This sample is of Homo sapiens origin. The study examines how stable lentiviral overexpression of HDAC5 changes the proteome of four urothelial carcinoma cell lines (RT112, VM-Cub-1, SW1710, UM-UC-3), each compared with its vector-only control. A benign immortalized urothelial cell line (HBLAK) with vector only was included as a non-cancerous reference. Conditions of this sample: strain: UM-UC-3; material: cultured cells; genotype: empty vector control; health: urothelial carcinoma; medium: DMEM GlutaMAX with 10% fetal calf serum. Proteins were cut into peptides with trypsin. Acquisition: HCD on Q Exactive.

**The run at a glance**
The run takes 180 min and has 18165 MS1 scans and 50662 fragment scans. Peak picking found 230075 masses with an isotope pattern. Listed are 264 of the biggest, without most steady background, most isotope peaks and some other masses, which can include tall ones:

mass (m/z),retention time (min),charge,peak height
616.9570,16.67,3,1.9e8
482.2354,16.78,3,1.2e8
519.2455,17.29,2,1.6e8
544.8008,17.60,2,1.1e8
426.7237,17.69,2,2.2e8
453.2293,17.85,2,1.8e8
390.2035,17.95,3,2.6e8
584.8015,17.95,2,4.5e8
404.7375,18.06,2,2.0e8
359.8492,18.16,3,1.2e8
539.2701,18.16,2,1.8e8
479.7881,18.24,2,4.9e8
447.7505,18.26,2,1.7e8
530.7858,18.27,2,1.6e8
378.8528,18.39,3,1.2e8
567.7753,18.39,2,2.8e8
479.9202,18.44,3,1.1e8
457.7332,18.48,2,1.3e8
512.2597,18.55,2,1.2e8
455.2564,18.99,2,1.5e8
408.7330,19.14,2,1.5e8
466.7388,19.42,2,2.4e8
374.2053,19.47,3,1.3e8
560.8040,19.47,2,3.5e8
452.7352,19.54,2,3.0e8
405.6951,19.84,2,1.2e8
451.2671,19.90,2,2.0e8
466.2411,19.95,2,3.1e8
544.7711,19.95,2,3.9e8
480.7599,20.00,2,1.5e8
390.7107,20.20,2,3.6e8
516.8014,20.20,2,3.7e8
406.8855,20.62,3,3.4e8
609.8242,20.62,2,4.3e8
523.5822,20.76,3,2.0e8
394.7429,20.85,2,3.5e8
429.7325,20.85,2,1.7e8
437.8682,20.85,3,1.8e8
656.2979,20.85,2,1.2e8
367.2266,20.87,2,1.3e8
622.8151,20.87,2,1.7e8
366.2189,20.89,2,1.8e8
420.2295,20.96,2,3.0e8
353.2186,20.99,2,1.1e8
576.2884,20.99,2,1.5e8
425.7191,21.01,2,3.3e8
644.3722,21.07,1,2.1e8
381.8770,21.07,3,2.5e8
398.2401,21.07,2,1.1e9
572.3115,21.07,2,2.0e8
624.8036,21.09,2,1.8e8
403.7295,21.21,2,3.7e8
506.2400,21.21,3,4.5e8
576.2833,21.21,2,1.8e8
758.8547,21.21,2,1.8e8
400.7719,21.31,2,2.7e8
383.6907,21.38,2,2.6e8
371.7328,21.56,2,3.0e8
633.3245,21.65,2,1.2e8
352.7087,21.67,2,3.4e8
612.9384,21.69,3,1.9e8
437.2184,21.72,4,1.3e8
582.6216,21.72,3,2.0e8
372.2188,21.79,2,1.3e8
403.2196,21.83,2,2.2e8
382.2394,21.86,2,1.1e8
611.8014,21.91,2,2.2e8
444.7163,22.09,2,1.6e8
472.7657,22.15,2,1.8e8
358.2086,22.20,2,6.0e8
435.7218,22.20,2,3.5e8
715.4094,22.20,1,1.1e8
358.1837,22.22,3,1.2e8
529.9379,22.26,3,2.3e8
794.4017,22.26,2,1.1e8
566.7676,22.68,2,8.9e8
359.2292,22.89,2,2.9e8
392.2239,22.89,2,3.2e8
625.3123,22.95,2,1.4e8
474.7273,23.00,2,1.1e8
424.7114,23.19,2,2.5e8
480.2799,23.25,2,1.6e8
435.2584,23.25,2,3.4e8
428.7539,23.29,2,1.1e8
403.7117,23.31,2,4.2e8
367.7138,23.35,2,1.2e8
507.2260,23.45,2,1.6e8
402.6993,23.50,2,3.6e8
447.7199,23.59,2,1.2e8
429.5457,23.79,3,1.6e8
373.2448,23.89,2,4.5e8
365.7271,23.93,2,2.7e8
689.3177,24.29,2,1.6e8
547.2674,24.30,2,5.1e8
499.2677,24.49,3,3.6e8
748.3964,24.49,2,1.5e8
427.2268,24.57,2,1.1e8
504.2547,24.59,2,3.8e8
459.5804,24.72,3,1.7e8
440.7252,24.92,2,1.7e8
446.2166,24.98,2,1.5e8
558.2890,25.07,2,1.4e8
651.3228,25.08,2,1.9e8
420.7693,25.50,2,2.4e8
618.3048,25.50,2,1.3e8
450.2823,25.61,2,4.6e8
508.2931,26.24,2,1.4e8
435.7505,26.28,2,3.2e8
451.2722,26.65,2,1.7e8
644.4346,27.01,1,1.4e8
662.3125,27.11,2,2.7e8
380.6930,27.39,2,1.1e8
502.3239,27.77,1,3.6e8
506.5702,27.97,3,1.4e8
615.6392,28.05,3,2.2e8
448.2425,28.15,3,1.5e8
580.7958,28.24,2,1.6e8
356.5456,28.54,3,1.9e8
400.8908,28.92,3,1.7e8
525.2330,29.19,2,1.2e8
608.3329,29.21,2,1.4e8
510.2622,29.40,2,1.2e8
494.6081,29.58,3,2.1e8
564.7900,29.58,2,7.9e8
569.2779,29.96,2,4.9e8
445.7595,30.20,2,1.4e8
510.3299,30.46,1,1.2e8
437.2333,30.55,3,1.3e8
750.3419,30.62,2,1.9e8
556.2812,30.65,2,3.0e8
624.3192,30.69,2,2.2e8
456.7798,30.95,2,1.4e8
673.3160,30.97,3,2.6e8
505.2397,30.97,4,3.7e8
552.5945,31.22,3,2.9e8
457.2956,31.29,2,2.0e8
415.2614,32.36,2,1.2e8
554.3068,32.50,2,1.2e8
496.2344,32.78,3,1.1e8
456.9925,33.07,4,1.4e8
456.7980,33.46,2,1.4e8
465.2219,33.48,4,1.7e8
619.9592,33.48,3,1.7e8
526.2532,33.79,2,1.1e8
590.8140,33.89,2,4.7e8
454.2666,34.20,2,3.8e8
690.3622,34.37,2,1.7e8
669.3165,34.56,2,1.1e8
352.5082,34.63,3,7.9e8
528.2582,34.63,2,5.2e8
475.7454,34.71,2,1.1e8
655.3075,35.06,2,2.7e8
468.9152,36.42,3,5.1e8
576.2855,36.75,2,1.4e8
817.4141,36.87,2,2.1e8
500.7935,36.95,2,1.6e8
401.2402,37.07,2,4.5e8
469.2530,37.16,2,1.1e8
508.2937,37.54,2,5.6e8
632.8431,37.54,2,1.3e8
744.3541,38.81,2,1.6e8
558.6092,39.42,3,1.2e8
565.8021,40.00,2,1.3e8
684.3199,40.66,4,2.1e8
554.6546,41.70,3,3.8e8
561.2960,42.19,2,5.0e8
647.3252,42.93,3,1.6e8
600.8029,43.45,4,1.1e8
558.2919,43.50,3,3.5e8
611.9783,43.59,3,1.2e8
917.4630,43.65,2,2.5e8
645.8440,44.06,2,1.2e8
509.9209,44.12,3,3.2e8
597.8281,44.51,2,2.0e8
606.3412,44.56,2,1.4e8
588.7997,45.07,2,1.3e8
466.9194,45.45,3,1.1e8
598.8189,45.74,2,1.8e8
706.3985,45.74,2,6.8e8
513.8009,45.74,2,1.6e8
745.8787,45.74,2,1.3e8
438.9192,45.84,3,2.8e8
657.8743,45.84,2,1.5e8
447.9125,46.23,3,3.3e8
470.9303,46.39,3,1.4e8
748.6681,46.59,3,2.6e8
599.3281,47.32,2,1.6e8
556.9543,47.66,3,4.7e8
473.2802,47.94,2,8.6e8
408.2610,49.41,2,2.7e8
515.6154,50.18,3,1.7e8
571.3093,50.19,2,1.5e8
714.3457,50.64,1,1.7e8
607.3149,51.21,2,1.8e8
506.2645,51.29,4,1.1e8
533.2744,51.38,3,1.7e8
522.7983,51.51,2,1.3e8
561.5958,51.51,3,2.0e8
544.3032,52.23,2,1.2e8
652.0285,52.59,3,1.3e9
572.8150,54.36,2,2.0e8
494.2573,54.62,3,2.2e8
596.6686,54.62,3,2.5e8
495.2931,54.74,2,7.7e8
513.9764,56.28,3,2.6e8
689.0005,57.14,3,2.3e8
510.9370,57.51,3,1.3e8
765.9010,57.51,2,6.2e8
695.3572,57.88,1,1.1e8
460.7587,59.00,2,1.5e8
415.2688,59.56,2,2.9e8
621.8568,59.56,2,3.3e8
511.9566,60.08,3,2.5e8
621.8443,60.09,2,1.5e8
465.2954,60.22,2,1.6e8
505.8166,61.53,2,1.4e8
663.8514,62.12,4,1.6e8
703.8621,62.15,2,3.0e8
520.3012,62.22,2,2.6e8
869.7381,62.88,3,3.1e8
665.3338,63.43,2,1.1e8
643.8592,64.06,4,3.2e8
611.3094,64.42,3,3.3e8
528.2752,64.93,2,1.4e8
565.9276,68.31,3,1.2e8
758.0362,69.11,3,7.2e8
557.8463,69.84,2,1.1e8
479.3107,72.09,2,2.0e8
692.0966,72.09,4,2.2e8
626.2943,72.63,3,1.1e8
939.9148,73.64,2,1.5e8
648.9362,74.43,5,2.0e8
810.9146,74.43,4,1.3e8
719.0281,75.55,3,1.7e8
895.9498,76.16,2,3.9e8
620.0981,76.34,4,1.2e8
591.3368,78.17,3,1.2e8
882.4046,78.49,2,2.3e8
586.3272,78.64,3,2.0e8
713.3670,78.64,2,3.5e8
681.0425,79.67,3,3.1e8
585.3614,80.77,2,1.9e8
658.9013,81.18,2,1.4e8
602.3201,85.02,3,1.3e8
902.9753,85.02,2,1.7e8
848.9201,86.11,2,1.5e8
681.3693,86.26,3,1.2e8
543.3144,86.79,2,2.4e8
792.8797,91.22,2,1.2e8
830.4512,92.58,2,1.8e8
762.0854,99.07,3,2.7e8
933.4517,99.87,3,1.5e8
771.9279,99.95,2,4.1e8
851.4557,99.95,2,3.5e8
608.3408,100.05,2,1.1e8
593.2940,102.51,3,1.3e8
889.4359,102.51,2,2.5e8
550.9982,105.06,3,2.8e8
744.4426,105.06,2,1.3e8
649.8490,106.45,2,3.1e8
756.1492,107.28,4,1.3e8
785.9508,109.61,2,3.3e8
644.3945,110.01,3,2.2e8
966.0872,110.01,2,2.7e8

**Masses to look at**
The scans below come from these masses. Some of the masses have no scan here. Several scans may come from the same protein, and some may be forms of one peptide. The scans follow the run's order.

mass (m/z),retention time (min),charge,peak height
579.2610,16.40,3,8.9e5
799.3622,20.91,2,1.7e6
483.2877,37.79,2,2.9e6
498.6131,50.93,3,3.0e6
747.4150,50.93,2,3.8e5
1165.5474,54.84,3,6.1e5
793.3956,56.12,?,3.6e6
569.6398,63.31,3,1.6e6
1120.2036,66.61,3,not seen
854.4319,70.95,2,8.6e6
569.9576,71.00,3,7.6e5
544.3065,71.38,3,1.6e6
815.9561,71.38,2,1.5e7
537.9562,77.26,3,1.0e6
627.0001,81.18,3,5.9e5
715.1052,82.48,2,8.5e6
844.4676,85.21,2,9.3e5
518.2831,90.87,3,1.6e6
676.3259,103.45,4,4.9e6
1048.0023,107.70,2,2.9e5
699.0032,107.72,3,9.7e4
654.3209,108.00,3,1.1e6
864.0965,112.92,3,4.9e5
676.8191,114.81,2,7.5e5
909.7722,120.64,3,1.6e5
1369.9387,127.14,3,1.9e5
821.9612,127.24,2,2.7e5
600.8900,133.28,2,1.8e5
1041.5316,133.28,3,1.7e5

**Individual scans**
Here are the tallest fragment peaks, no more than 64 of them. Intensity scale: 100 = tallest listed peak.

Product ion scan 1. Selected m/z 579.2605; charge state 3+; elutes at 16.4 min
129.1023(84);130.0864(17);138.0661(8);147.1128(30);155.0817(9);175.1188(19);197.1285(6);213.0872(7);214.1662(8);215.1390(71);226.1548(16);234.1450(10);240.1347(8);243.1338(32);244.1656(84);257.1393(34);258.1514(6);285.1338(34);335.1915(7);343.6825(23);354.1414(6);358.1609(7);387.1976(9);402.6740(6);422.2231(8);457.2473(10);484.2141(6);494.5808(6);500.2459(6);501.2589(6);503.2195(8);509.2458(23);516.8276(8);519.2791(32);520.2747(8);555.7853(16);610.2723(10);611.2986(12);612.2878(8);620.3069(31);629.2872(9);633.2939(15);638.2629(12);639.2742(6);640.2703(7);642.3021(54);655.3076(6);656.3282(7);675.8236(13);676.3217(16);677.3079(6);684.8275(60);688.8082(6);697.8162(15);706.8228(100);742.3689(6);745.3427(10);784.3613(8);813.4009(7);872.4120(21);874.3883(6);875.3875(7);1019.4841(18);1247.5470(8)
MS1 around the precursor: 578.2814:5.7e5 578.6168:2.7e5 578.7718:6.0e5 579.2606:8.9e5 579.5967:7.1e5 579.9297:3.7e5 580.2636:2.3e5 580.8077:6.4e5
Peaks accounted for: no ion series assigned
Rank 1: no peptide assigned

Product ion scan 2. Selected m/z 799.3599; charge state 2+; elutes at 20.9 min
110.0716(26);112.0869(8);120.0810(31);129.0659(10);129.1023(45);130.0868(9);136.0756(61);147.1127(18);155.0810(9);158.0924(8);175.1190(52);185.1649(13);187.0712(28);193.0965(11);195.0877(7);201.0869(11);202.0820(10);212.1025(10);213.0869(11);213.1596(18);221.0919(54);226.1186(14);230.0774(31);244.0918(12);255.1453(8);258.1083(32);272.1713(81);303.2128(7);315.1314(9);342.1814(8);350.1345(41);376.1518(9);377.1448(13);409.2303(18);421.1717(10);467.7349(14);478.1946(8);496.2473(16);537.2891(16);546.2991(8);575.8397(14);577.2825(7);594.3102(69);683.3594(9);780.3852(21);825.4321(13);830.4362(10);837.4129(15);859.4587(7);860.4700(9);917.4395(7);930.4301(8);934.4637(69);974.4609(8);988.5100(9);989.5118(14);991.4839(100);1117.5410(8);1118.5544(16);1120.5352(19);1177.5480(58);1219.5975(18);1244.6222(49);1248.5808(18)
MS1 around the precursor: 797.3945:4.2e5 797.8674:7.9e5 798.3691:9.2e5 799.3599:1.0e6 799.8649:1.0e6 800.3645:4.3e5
Peaks accounted for:
175.1190  y1
272.1713  y2
409.2303  y3
537.2891  y5
594.3102  y6
780.3852  y7
837.4129  y8
934.4637  y9
467.7349  y9^2
991.4839  y10
496.2473  y10^2
1120.5352  y11
1177.5480  y12
1248.5808  y13
221.0919  b2
350.1345  b3
421.1717  b4
478.1946  b5
158.0924  y1-NH3
255.1453  y2-NH3
577.2825  y6-NH3
917.4395  y9-NH3
974.4609  y10-NH3
193.0965  a2
129.0659  int AG
155.0810  int GP
187.0712  int GE
201.0869  int EA
212.1025  int GPG
244.0918  int GEG
258.1083  int GEA
315.1314  int GEAG
110.0716  H immonium
112.0869  R-NH3 immonium
136.0756  Y immonium
Rank 1: YGEAGEGPGWGGAHPR [99%]
From: Valine--tRNA ligase (VARS1, P26640)

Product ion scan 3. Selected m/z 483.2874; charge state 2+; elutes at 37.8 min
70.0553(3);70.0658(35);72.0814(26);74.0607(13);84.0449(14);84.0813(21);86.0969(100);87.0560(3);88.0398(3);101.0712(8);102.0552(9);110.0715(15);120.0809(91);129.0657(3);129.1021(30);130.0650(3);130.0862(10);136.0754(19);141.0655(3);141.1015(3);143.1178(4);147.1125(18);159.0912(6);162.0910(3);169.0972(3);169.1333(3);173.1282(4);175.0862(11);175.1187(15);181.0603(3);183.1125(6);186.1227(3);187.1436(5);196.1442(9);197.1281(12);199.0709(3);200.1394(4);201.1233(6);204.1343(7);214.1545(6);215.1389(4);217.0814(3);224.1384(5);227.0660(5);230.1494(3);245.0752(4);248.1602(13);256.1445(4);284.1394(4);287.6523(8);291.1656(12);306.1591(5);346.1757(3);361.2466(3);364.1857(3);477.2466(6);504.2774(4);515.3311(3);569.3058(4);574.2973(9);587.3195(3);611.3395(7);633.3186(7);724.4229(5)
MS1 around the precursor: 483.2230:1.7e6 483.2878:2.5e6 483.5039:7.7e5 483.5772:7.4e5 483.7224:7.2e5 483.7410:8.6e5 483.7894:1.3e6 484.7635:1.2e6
Peaks accounted for:
147.1125  y1
248.1602  y2
361.2466  y3
611.3395  y5
724.4229  y6
129.1021  y1-H2O
130.0862  y1-NH3
230.1494  y2-H2O
224.1384  b2-H2O
587.3195  b5-H2O
101.0712  a1
214.1545  a2
346.1757  int LSY-H2O
364.1857  int LSY
74.0607  T immonium
84.0449  Q-NH3 immonium
84.0813  K-NH3 immonium
86.0969  L/I immonium
136.0754  Y immonium
Rank 1: QLLSYITK [99%]
From: Condensin complex subunit 1 (NCAPD2, Q15021)

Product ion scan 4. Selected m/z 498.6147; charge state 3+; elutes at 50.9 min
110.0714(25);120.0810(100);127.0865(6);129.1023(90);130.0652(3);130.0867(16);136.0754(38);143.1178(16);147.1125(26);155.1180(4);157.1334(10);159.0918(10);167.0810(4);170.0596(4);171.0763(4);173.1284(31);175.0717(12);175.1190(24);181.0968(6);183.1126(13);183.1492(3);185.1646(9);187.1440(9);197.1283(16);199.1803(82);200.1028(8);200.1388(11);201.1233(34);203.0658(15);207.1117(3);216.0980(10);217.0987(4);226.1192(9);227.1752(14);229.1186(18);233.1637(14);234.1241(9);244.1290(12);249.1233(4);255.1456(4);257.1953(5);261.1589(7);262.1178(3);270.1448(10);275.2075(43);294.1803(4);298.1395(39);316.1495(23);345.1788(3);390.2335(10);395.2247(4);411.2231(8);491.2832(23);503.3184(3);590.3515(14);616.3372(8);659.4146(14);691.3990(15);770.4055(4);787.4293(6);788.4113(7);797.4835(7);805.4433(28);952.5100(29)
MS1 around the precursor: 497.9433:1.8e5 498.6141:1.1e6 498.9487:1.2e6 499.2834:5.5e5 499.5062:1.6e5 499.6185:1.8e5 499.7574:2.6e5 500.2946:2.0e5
Peaks accounted for:
147.1125  y1
275.2075  y2
390.2335  y3
491.2832  y4
590.3515  y5
691.3990  y6
805.4433  y7
952.5100  y8
227.1752  b2
129.1023  y1-H2O
130.0867  y1-NH3
257.1953  y2-H2O
787.4293  y7-H2O
788.4113  y7-NH3
411.2231  b4-H2O
199.1803  a2
173.1284  int SL-CO
175.0717  int DS-CO
183.1126  int SL-H2O
201.1233  int SL
203.0658  int DS
216.0980  int NT
229.1186  int ID
233.1637  int LF-CO
234.1241  int FN-CO
244.1290  int DK
261.1589  int LF
262.1178  int FN
298.1395  int IDS-H2O
316.1495  int IDS
345.1788  int TDK
120.0810  F immonium
Rank 1: IIDSLFNTVTDKK [99%]
From: UDP-glucose 6-dehydrogenase (UGDH, O60701)

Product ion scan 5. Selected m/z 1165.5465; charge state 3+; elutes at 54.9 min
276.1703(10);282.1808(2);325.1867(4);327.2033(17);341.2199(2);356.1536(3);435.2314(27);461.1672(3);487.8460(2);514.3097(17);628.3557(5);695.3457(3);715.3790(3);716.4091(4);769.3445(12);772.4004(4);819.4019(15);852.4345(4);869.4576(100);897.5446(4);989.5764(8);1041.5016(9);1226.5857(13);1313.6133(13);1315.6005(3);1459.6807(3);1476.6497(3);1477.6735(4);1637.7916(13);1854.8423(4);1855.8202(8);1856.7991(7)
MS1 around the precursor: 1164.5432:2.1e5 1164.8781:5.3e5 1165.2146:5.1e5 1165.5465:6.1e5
Peaks accounted for: no ion series assigned
Rank 1: no peptide assigned

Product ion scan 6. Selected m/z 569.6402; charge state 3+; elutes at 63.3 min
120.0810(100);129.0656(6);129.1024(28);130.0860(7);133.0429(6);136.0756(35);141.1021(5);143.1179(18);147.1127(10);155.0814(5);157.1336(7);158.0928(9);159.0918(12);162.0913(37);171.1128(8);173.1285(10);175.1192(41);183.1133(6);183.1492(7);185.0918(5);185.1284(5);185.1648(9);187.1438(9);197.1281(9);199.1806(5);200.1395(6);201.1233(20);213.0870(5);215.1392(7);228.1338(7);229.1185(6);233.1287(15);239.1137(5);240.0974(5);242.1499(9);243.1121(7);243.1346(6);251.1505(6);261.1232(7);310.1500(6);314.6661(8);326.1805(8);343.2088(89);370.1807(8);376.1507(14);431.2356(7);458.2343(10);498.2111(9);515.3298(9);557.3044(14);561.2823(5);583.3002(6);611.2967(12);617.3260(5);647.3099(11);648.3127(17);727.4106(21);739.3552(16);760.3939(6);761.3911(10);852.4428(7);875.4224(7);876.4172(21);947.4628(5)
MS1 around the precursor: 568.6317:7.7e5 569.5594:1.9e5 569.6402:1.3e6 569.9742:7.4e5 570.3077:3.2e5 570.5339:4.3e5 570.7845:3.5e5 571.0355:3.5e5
Peaks accounted for:
175.1192  y1
343.2088  y3
458.2343  y4
557.3044  y5
727.4106  y7
498.2111  b4
611.2967  b5
739.3552  b6
370.1807  b6^2
852.4428  b7
158.0928  y1-NH3
326.1805  y3-NH3
133.0429  a1
583.3002  a5
Rank 1: C(cam)SIHLQLQGLVDPAR [99%]
From: Valine--tRNA ligase (VARS1, P26640)

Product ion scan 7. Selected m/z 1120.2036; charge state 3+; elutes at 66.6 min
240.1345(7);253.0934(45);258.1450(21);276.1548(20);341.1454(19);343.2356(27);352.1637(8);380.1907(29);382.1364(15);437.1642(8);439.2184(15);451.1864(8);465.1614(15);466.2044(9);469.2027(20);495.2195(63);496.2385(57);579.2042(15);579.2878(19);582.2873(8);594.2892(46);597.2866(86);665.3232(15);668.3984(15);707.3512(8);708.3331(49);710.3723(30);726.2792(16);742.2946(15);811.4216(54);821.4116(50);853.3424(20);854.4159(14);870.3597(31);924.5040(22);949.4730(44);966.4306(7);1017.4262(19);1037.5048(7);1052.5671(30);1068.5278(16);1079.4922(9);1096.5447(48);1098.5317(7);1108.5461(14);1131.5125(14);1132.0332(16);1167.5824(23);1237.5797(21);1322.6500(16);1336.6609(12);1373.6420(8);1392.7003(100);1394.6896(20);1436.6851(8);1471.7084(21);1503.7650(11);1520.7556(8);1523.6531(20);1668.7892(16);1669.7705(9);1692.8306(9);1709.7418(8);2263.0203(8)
Peaks accounted for:
276.1548  y2
439.2184  y3
496.2385  y4
597.2866  y5
710.3723  y6
811.4216  y7
924.5040  y8
1052.5671  y9
1167.5824  y10
1392.7003  y12
1520.7556  y13
1131.5125  y20^2
380.1907  b3
495.2195  b4
594.2892  b5
708.3331  b6
821.4116  b7
949.4730  b8
1096.5447  b9
258.1450  y2-H2O
1373.6420  y24-H2O^2
253.0934  int HD
341.1454  int PQD
352.1637  int HDV
382.1364  int EHD
466.2044  int HDVN
469.2027  int QPQD
582.2873  int PQDQI
Rank 1: LEHDVNIQFPDKDDGNQPQDQITITGYEK as its M+1 isotope [75%]; else LEHDVNIQFPDKDDGN(deam)QPQDQITITGYEK [10%]
Either deamidation, or the instrument picked a heavier isotope.
From: Vigilin (HDLBP, Q00341)

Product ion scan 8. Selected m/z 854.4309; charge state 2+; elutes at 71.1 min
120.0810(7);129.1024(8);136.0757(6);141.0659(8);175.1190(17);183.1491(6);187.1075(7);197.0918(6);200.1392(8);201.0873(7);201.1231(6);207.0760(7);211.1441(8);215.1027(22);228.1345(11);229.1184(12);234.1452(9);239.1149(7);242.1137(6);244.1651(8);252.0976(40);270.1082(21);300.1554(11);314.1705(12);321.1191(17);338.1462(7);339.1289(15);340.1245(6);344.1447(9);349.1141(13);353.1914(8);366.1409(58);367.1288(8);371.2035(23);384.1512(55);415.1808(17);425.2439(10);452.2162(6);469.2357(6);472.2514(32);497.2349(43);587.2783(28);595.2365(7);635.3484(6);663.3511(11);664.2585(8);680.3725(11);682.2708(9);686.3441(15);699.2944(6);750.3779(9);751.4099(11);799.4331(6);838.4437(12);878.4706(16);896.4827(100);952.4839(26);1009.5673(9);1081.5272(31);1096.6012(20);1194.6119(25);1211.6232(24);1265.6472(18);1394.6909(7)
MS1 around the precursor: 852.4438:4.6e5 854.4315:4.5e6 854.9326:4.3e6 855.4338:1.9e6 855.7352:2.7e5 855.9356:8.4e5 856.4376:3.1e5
Peaks accounted for:
175.1190  y1
680.3725  y6
751.4099  y7
838.4437  y8
952.4839  y9
1081.5272  y10
1194.6119  y11
1265.6472  y12
1394.6909  y13
215.1027  b2
314.1705  b3
663.3511  y6-NH3
197.0918  b2-H2O
187.1075  a2
300.1554  int VEA
344.1447  int DVE
415.1808  int DVEA
136.0757  Y immonium
Rank 1: VDVEALENSAGATYIR [99%]
From: Signal recognition particle subunit SRP72 (SRP72, O76094)

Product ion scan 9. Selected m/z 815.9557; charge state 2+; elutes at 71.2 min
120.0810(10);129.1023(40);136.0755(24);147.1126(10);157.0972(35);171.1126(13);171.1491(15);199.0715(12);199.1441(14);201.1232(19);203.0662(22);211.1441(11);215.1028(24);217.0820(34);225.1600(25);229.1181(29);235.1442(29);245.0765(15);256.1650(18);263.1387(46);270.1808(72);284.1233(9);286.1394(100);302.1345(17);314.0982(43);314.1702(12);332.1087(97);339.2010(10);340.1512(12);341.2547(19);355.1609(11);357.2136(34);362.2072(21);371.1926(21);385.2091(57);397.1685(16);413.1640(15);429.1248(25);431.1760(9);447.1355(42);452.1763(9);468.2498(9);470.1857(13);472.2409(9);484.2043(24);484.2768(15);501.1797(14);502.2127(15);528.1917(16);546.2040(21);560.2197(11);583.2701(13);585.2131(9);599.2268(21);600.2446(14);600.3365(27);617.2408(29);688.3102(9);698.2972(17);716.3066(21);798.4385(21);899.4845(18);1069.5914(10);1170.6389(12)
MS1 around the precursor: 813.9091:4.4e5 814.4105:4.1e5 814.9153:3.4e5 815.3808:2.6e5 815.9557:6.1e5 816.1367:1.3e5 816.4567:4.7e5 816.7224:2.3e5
Peaks accounted for:
147.1126  y1
600.3365  y6
798.4385  y8
899.4845  y9
1069.5914  y11
1170.6389  y12
263.1387  b2
362.2072  b3
129.1023  y1-H2O
235.1442  a2
136.0755  Y immonium
Rank 1: YVVVTGITPTPLGEGK [90%]
From: C-1-tetrahydrofolate synthase, cytoplasmic (MTHFD1, P11586)

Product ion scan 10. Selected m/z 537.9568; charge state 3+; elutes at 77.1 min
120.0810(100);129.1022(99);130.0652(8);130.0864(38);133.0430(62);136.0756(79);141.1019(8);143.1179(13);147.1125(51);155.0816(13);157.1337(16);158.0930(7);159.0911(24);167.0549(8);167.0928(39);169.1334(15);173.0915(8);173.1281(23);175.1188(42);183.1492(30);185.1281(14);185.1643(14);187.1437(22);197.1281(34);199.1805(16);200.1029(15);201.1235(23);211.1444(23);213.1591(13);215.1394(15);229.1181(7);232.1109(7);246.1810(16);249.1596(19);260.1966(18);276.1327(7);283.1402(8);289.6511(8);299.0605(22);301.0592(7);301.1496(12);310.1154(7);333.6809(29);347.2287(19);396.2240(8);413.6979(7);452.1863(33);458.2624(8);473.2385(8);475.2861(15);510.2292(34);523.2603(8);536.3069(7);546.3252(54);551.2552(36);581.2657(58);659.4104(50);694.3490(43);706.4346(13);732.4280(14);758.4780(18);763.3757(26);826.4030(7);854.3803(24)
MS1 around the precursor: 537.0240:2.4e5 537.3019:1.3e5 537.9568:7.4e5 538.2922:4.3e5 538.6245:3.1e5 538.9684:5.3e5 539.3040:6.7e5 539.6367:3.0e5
Peaks accounted for:
147.1125  y1
246.1810  y2
347.2287  y3
475.2861  y4
546.3252  y5
659.4104  y6
758.4780  y7
510.2292  b4
581.2657  b5
694.3490  b6
854.3803  b7
129.1022  y1-H2O
130.0864  y1-NH3
458.2624  y4-NH3
283.1402  int AQT-H2O
301.1496  int AQT
133.0430  C(cam) immonium
Rank 1: (cam)-SLHDALC(cam)VLAQTVK [45%]; else SLH(cam)DALC(cam)VLAQTVK [25%]
Same sequence; the site is what is uncertain.
From: T-complex protein 1 subunit beta (CCT2, P78371), if the peptide is right

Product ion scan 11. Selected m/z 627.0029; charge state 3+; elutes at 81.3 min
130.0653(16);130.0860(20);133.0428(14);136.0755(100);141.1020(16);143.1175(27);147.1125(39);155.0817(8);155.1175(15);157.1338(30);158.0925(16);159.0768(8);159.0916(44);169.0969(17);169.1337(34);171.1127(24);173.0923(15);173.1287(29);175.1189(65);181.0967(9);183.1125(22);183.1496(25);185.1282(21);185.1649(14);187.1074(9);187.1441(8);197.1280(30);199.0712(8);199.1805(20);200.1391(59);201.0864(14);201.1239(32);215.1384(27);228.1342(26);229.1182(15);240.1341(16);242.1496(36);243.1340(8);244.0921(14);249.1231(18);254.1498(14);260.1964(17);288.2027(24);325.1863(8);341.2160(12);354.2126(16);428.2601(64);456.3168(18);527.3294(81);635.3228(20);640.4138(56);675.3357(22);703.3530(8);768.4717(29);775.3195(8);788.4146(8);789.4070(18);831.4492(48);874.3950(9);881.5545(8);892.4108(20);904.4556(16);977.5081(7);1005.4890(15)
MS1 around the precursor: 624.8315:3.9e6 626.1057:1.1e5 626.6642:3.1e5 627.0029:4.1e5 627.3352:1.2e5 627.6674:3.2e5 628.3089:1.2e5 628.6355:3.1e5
Peaks accounted for: no ion series assigned
Rank 1: no confident match

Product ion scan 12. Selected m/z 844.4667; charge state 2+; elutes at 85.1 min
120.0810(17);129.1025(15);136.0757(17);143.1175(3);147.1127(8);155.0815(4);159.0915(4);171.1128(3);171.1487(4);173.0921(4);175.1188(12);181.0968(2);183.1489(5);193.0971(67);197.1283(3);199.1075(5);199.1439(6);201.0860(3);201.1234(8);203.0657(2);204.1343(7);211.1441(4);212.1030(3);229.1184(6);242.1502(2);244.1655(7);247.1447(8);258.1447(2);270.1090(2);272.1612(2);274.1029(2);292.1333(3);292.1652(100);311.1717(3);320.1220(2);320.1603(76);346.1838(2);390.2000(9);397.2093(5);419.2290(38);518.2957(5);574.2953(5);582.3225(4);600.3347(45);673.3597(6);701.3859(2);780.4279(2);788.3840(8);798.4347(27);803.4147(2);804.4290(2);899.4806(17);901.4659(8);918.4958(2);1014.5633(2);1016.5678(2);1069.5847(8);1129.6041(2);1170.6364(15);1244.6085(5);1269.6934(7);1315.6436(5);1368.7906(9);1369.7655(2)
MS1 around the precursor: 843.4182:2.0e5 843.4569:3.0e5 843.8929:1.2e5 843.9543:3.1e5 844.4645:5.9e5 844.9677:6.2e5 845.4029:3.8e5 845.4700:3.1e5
Relative to scan 9, this peptide measures about 57.02 Da heavier. The peaks in common include scan 9's y1, y6, y8, y9, y11 and y12. Moved by the same mass: scan 9's b2 to 320.1603, b3 to 419.2290.
Peaks accounted for:
147.1127  y1
204.1343  y2
390.2000  y4
600.3347  y6
701.3859  y7
798.4347  y8
899.4806  y9
1069.5847  y11
1170.6364  y12
1269.6934  y13
320.1603  b2
419.2290  b3
518.2957  b4
129.1025  y1-H2O
582.3225  y6-H2O
780.4279  y8-H2O
193.0971  a1
292.1652  a2
143.1175  int GI-CO
171.1128  int GI
171.1487  int VV-CO
181.0968  int TP-H2O
183.1489  int PL-CO
199.1075  int TP
199.1439  int VV
201.1234  int VT
211.1441  int PL
258.1447  int VTG
272.1612  int TGI
397.2093  int TPTP
136.0757  Y immonium
Rank 1: (cam)-YVVVTGITPTPLGEGK [75%]
From: C-1-tetrahydrofolate synthase, cytoplasmic (MTHFD1, P11586), if the peptide is right

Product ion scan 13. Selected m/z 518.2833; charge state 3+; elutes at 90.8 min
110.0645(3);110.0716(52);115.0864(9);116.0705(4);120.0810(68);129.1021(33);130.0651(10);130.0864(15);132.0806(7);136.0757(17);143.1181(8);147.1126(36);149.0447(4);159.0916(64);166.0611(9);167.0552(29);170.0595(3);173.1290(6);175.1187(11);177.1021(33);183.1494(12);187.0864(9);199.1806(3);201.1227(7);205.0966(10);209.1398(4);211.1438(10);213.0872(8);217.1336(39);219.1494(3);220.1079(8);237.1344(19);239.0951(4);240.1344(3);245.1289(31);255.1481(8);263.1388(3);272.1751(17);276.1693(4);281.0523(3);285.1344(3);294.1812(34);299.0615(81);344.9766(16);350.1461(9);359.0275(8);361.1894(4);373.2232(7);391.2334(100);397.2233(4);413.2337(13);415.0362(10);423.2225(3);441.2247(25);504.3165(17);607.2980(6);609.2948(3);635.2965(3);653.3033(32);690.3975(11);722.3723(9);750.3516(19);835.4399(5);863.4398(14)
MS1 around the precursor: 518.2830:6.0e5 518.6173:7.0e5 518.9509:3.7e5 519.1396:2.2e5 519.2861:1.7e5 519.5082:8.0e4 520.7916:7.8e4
Peaks accounted for:
147.1126  y1
294.1812  y2
391.2334  y3
504.3165  y4
690.3975  y5
205.0966  b2
441.2247  b4
653.3033  b6
750.3516  b7
863.4398  b8
129.1021  y1-H2O
130.0864  y1-NH3
373.2232  y3-H2O
187.0864  b2-H2O
635.2965  b6-H2O
423.2225  b8-H2O^2
177.1021  a2
276.1693  a3
835.4399  a8
183.1494  int PL-CO
209.1398  int VH-CO
211.1438  int PL
213.0872  int PD
217.1336  int PF-CO
237.1344  int VH
245.1289  int PF
350.1461  int HPD
397.2233  int PLW
110.0716  H immonium
120.0810  F immonium
159.0916  W immonium
Rank 1: GFVHPDPLWIPFK [99%]
From: Condensin complex subunit 1 (NCAPD2, Q15021)

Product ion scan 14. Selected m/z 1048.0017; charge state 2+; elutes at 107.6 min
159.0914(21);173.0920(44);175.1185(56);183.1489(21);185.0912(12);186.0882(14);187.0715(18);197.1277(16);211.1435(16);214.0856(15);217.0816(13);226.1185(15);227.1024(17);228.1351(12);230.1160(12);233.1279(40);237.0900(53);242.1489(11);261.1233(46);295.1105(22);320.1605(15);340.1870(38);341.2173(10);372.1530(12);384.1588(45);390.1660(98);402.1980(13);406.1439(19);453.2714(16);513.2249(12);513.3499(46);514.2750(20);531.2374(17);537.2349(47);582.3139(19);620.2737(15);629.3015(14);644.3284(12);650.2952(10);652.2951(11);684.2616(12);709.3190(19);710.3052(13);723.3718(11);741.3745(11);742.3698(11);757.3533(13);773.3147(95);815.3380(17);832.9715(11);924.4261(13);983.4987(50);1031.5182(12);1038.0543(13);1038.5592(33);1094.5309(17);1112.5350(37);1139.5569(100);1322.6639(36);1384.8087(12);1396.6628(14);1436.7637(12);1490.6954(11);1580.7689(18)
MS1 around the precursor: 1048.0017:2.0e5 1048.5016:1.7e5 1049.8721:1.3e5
Peaks accounted for:
237.0900  y2
384.1588  y3
773.3147  y6
217.0816  b2
402.1980  b4
531.2374  b5
983.4987  b9
1112.5350  b10
1322.6639  b12
173.0920  y2-CH4SO
320.1605  y3-CH4SO
709.3190  y6-CH4SO
513.2249  b5-H2O
1094.5309  b10-H2O
340.1870  int PEL
372.1530  int PYE-H2O
390.1660  int PYE
453.2714  int PELL
537.2349  int PYEF
582.3139  int PELLE
Rank 1: TN(deam)GKEPELLEPIPYEFM(ox)A [85%]
From: Large ribosomal subunit protein eL21 (RPL21, P46778)

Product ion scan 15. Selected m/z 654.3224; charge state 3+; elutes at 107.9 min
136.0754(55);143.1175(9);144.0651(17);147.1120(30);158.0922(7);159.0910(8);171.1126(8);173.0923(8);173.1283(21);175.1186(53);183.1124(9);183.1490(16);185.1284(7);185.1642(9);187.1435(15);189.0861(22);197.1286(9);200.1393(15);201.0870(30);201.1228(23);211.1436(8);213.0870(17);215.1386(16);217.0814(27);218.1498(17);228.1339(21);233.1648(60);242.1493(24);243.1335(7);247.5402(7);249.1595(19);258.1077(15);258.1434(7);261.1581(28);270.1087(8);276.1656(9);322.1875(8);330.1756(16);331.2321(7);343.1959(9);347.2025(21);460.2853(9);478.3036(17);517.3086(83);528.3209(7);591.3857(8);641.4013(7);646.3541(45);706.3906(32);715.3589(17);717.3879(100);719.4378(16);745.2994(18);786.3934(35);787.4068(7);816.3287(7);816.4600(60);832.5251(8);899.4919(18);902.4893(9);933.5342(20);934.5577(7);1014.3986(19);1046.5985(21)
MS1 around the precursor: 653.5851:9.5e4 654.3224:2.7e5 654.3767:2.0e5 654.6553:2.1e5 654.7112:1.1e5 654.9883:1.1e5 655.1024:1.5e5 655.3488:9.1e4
Peaks accounted for:
175.1186  y1
276.1656  y2
347.2025  y3
460.2853  y4
517.3086  y5
646.3541  y6
717.3879  y7
816.4600  y8
217.0814  b2
745.2994  b7
816.3287  b8
158.0922  y1-NH3
330.1756  y3-NH3
1014.3986  b10-H2O
189.0861  a2
242.1493  int GLA
258.1077  int AEG
343.1959  int GLAT
Rank 1: DTN(deam)GENIAESLVAEGLATR [70%]; else DTNGEN(deam)IAESLVAEGLATR [25%]
Same sequence; the site is what is uncertain.
From: Staphylococcal nuclease domain-containing protein 1 (SND1, Q7KZF4)

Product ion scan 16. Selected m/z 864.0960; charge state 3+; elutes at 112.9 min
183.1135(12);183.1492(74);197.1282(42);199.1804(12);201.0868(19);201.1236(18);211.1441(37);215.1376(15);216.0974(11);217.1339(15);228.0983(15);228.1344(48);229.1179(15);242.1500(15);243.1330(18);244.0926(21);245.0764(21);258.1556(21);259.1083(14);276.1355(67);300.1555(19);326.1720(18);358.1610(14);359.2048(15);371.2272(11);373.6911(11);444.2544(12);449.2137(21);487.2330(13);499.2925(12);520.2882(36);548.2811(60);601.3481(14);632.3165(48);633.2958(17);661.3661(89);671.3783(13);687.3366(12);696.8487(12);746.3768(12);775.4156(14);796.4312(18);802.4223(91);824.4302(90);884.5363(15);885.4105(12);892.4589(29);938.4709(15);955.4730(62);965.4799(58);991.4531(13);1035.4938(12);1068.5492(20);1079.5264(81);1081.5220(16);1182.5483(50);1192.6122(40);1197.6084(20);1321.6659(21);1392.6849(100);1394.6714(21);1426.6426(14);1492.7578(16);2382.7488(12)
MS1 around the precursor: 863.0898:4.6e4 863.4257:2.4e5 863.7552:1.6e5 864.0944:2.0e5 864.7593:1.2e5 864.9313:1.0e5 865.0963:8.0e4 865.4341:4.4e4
Peaks accounted for: no ion series assigned
Rank 1: unassigned

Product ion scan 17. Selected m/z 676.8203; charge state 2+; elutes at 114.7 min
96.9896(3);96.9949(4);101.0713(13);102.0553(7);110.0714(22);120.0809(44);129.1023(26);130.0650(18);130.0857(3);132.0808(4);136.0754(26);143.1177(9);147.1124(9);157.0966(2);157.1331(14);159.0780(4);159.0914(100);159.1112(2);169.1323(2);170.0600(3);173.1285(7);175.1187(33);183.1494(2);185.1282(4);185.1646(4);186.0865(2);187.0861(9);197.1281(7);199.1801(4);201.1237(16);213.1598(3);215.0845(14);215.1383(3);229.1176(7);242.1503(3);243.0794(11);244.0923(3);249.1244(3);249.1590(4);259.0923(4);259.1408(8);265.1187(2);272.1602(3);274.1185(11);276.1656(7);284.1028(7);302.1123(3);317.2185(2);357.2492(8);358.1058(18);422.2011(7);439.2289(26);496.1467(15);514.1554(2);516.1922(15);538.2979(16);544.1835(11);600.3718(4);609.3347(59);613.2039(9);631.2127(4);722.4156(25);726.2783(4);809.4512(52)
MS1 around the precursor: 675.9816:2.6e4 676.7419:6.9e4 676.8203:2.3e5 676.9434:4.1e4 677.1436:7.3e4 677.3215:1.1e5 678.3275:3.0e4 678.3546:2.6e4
Peaks accounted for:
175.1187  y1
276.1656  y2
439.2289  y3
538.2979  y4
609.3347  y5
722.4156  y6
809.4512  y7
243.0794  b2
358.1058  b3
544.1835  b4
631.2127  b5
259.1408  y2-NH3
422.2011  y3-NH3
613.2039  b5-H2O
215.0845  a2
516.1922  a4
157.1331  int IA-CO
173.1285  int SI-CO
185.1282  int IA
201.1237  int SI
265.1187  int YT
272.1602  int SIA
274.1185  int WS
302.1123  int DW
136.0754  Y immonium
159.0914  W immonium
Rank 1: C(pyrocam)VDWSIAVYTR [75%]
From: Staphylococcal nuclease domain-containing protein 1 (SND1, Q7KZF4), if the peptide is right

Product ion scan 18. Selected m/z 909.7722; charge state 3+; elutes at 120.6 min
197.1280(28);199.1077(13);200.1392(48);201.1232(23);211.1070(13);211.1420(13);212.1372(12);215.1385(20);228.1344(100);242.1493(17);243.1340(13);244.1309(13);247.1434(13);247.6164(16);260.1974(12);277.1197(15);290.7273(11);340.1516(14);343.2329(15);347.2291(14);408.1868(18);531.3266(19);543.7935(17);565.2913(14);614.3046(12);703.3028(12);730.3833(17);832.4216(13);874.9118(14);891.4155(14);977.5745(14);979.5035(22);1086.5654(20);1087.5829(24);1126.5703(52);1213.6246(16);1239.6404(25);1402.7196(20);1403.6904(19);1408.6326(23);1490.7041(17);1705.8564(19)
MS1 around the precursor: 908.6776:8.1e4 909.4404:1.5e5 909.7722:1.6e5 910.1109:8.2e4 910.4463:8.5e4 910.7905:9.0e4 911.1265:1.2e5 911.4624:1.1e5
Peaks accounted for:
531.3266  y4
979.5035  y7
1126.5703  y8
1402.7196  y10
228.1344  b2
211.1070  b2-NH3
200.1392  a2
Rank 1: LNIEEFEFSQSYLFFWDKVER as its M+1 isotope [55%]; else LNIEEFEFSQ(deam)SYLFFWDKVER [35%]
Either deamidation, or the instrument picked a heavier isotope.
From: Bleomycin hydrolase (BLMH, Q13867)

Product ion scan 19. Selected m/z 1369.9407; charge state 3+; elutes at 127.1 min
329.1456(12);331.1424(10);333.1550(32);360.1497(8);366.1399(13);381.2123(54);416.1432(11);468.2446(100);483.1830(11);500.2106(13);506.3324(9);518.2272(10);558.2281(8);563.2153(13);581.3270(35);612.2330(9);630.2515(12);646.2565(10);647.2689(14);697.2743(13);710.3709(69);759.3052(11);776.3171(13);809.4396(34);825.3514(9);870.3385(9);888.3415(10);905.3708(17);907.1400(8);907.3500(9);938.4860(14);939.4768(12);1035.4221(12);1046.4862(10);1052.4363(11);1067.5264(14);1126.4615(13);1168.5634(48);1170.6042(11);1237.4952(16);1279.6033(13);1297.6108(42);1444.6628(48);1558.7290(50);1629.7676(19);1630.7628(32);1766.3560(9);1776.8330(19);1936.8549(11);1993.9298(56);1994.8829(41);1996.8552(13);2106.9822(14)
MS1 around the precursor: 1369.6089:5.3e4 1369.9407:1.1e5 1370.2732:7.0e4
Peaks accounted for:
381.2123  y3
468.2446  y4
581.3270  y5
710.3709  y6
809.4396  y7
938.4860  y8
1067.5264  y9
1168.5634  y10
1297.6108  y11
1444.6628  y12
1558.7290  y13
1629.7676  y14
1776.8330  y15
1936.8549  y16
2106.9822  y18
500.2106  b5
647.2689  b6
776.3171  b7
905.3708  b8
1052.4363  b9
1237.4952  b11
1279.6033  y11-H2O
483.1830  b5-NH3
630.2515  b6-NH3
759.3052  b7-NH3
888.3415  b8-NH3
1035.4221  b9-NH3
329.1456  int NDV
331.1424  int IGC(cam)
333.1550  int GQF
416.1432  int GEND
1630.7628  y14 13C
Rank 1: AENGQFEEFGQTFGENDVIGC(cam)FANFETEEVELSFSK as its M+2 isotope [95%]
From: Heterogeneous nuclear ribonucleoprotein U-like protein 2 (HNRNPUL2, Q1KMD3)

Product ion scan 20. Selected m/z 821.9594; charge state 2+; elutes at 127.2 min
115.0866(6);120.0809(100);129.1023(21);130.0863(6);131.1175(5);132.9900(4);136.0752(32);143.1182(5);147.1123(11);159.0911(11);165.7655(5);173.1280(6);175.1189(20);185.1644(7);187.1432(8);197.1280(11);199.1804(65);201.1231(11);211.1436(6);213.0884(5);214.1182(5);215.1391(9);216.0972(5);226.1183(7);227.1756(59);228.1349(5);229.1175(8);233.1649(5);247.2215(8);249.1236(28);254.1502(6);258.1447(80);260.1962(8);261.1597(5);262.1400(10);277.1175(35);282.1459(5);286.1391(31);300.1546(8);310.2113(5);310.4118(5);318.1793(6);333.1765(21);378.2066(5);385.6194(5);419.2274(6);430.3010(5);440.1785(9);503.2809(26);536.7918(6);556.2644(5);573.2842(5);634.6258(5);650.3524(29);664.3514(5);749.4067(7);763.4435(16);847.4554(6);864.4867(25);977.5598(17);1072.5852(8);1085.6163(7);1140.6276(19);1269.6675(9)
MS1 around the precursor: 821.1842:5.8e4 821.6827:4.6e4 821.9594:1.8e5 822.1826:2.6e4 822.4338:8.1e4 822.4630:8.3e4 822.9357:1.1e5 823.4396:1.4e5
Peaks accounted for:
147.1123  y1
262.1400  y2
333.1765  y3
650.3524  y6
763.4435  y7
864.4867  y8
977.5598  y9
1269.6675  y11
227.1756  b2
503.2809  b4
1140.6276  b9
129.1023  y1-H2O
130.0863  y1-NH3
847.4554  y8-NH3
199.1804  a2
187.1432  int LT-CO
197.1280  int LT-H2O
215.1391  int LT
233.1649  int LF-CO
249.1236  int FE-CO
261.1597  int LF
277.1175  int FE
300.1546  int IAD
318.1793  int LFG
419.2274  int TLFG
440.1785  int FEY
120.0809  F immonium
136.0752  Y immonium
Rank 1: LLFEYLTLFGIADK [99%]
From: Histidine--tRNA ligase, mitochondrial (HARS2, P49590)

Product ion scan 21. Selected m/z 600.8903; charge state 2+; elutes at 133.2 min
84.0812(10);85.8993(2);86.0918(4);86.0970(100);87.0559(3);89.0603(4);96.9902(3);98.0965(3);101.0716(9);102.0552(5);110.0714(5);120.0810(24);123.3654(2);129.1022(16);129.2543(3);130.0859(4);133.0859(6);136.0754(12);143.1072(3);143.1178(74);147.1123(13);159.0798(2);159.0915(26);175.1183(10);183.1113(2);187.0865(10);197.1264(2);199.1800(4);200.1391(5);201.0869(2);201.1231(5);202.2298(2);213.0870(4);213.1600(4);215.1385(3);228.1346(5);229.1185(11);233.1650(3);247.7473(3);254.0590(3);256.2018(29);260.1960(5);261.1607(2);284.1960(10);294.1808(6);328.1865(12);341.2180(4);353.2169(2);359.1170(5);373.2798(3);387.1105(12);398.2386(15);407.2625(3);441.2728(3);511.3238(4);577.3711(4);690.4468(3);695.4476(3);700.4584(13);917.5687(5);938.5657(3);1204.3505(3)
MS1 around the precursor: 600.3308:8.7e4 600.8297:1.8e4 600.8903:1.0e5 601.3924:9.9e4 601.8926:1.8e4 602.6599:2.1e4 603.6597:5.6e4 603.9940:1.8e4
Peaks accounted for:
147.1123  y1
294.1808  y2
407.2625  y3
577.3711  y5
690.4468  y6
917.5687  y8
284.1960  b2
398.2386  b3
511.3238  b4
129.1022  y1-H2O
130.0859  y1-NH3
143.1178  a1
256.2018  a2
200.1391  int LN-CO
228.1346  int LN
233.1650  int IF-CO
261.1607  int IF
341.2180  int LNI
84.0812  K-NH3 immonium
86.0970  L/I immonium
87.0559  N immonium
120.0810  F immonium
Rank 1: (cam)-LLNILGLIFK [75%]
From: Condensin complex subunit 1 (NCAPD2, Q15021), if the peptide is right

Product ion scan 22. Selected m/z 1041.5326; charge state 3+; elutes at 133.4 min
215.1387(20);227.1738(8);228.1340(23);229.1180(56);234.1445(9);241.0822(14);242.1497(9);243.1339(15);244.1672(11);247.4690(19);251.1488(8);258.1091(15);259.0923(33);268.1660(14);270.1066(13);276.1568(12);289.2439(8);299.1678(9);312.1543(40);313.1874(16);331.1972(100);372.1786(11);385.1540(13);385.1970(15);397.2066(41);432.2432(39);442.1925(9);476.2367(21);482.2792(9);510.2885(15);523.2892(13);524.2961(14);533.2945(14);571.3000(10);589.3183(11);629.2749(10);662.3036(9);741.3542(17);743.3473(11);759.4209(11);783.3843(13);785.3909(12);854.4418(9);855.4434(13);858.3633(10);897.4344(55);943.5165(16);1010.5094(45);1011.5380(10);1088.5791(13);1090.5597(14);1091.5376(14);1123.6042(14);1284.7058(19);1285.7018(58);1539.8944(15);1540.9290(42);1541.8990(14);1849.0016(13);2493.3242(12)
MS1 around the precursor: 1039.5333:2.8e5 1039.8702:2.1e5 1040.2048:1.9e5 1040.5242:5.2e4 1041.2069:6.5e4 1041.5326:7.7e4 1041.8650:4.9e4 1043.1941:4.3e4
Peaks accounted for:
234.1445  y2
331.1972  y3
432.2432  y4
533.2945  y5
783.3843  y7
897.4344  y8
1010.5094  y9
1123.6042  y10
229.1180  b2
785.3909  b7
313.1874  y3-H2O
397.2066  b4-H2O
510.2885  b5-H2O
372.1786  int EEI
Rank 1: DIVSIQELIEVEEEEEILLNSYTTPSK as its M+2 isotope [90%]
From: DNA polymerase alpha subunit B (POLA2, Q14181)

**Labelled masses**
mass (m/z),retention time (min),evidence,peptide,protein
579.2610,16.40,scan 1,unknown,-
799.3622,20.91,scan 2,YGEAGEGPGWGGAHPR,VARS1
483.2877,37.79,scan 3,QLLSYITK,NCAPD2
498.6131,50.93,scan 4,IIDSLFNTVTDKK,UGDH
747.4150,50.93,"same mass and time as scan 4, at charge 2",IIDSLFNTVTDKK,UGDH
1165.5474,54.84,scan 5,unknown,-
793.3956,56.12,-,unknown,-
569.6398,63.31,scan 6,C(cam)SIHLQLQGLVDPAR,VARS1
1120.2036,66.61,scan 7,LEHDVNIQFPDKDDGNQPQDQITITGYEK as its M+1 isotope (uncertain),HDLBP
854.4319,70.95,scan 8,VDVEALENSAGATYIR,SRP72
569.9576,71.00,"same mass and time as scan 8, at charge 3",VDVEALENSAGATYIR,SRP72
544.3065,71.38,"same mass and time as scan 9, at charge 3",YVVVTGITPTPLGEGK,MTHFD1
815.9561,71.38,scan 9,YVVVTGITPTPLGEGK,MTHFD1
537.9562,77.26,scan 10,(cam)-SLHDALC(cam)VLAQTVK (only a guess),"CCT2, if the peptide is right"
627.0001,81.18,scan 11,unknown,-
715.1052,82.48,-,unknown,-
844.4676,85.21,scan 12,(cam)-YVVVTGITPTPLGEGK (uncertain),"MTHFD1, if the peptide is right"
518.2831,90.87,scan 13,GFVHPDPLWIPFK,NCAPD2
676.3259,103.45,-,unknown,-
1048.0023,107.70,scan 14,TN(deam)GKEPELLEPIPYEFM(ox)A,RPL21
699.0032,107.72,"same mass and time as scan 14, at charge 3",TN(deam)GKEPELLEPIPYEFM(ox)A,RPL21
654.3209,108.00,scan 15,DTN(deam)GENIAESLVAEGLATR (site uncertain),SND1
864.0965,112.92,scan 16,unknown,-
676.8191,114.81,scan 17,C(pyrocam)VDWSIAVYTR (uncertain),"SND1, if the peptide is right"
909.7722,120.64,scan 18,LNIEEFEFSQSYLFFWDKVER as its M+1 isotope (uncertain),BLMH
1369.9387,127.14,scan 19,AENGQFEEFGQTFGENDVIGC(cam)FANFETEEVELSFSK as its M+2 isotope,HNRNPUL2
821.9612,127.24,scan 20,LLFEYLTLFGIADK,HARS2
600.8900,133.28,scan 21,(cam)-LLNILGLIFK (uncertain),"NCAPD2, if the peptide is right"
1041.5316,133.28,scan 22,DIVSIQELIEVEEEEEILLNSYTTPSK as its M+2 isotope,POLA2

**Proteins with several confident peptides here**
- Scans 2 and 6: 2 peptides of Valine--tRNA ligase (VARS1, P26640). These scans cover residues 24-39 and 1185-1199 of its 1264 residues.
- Scans 3 and 13: 2 peptides of Condensin complex subunit 1 (NCAPD2, Q15021). These scans cover residues 856-868 and 1192-1199 of its 1401 residues. Scan 21 may belong here too.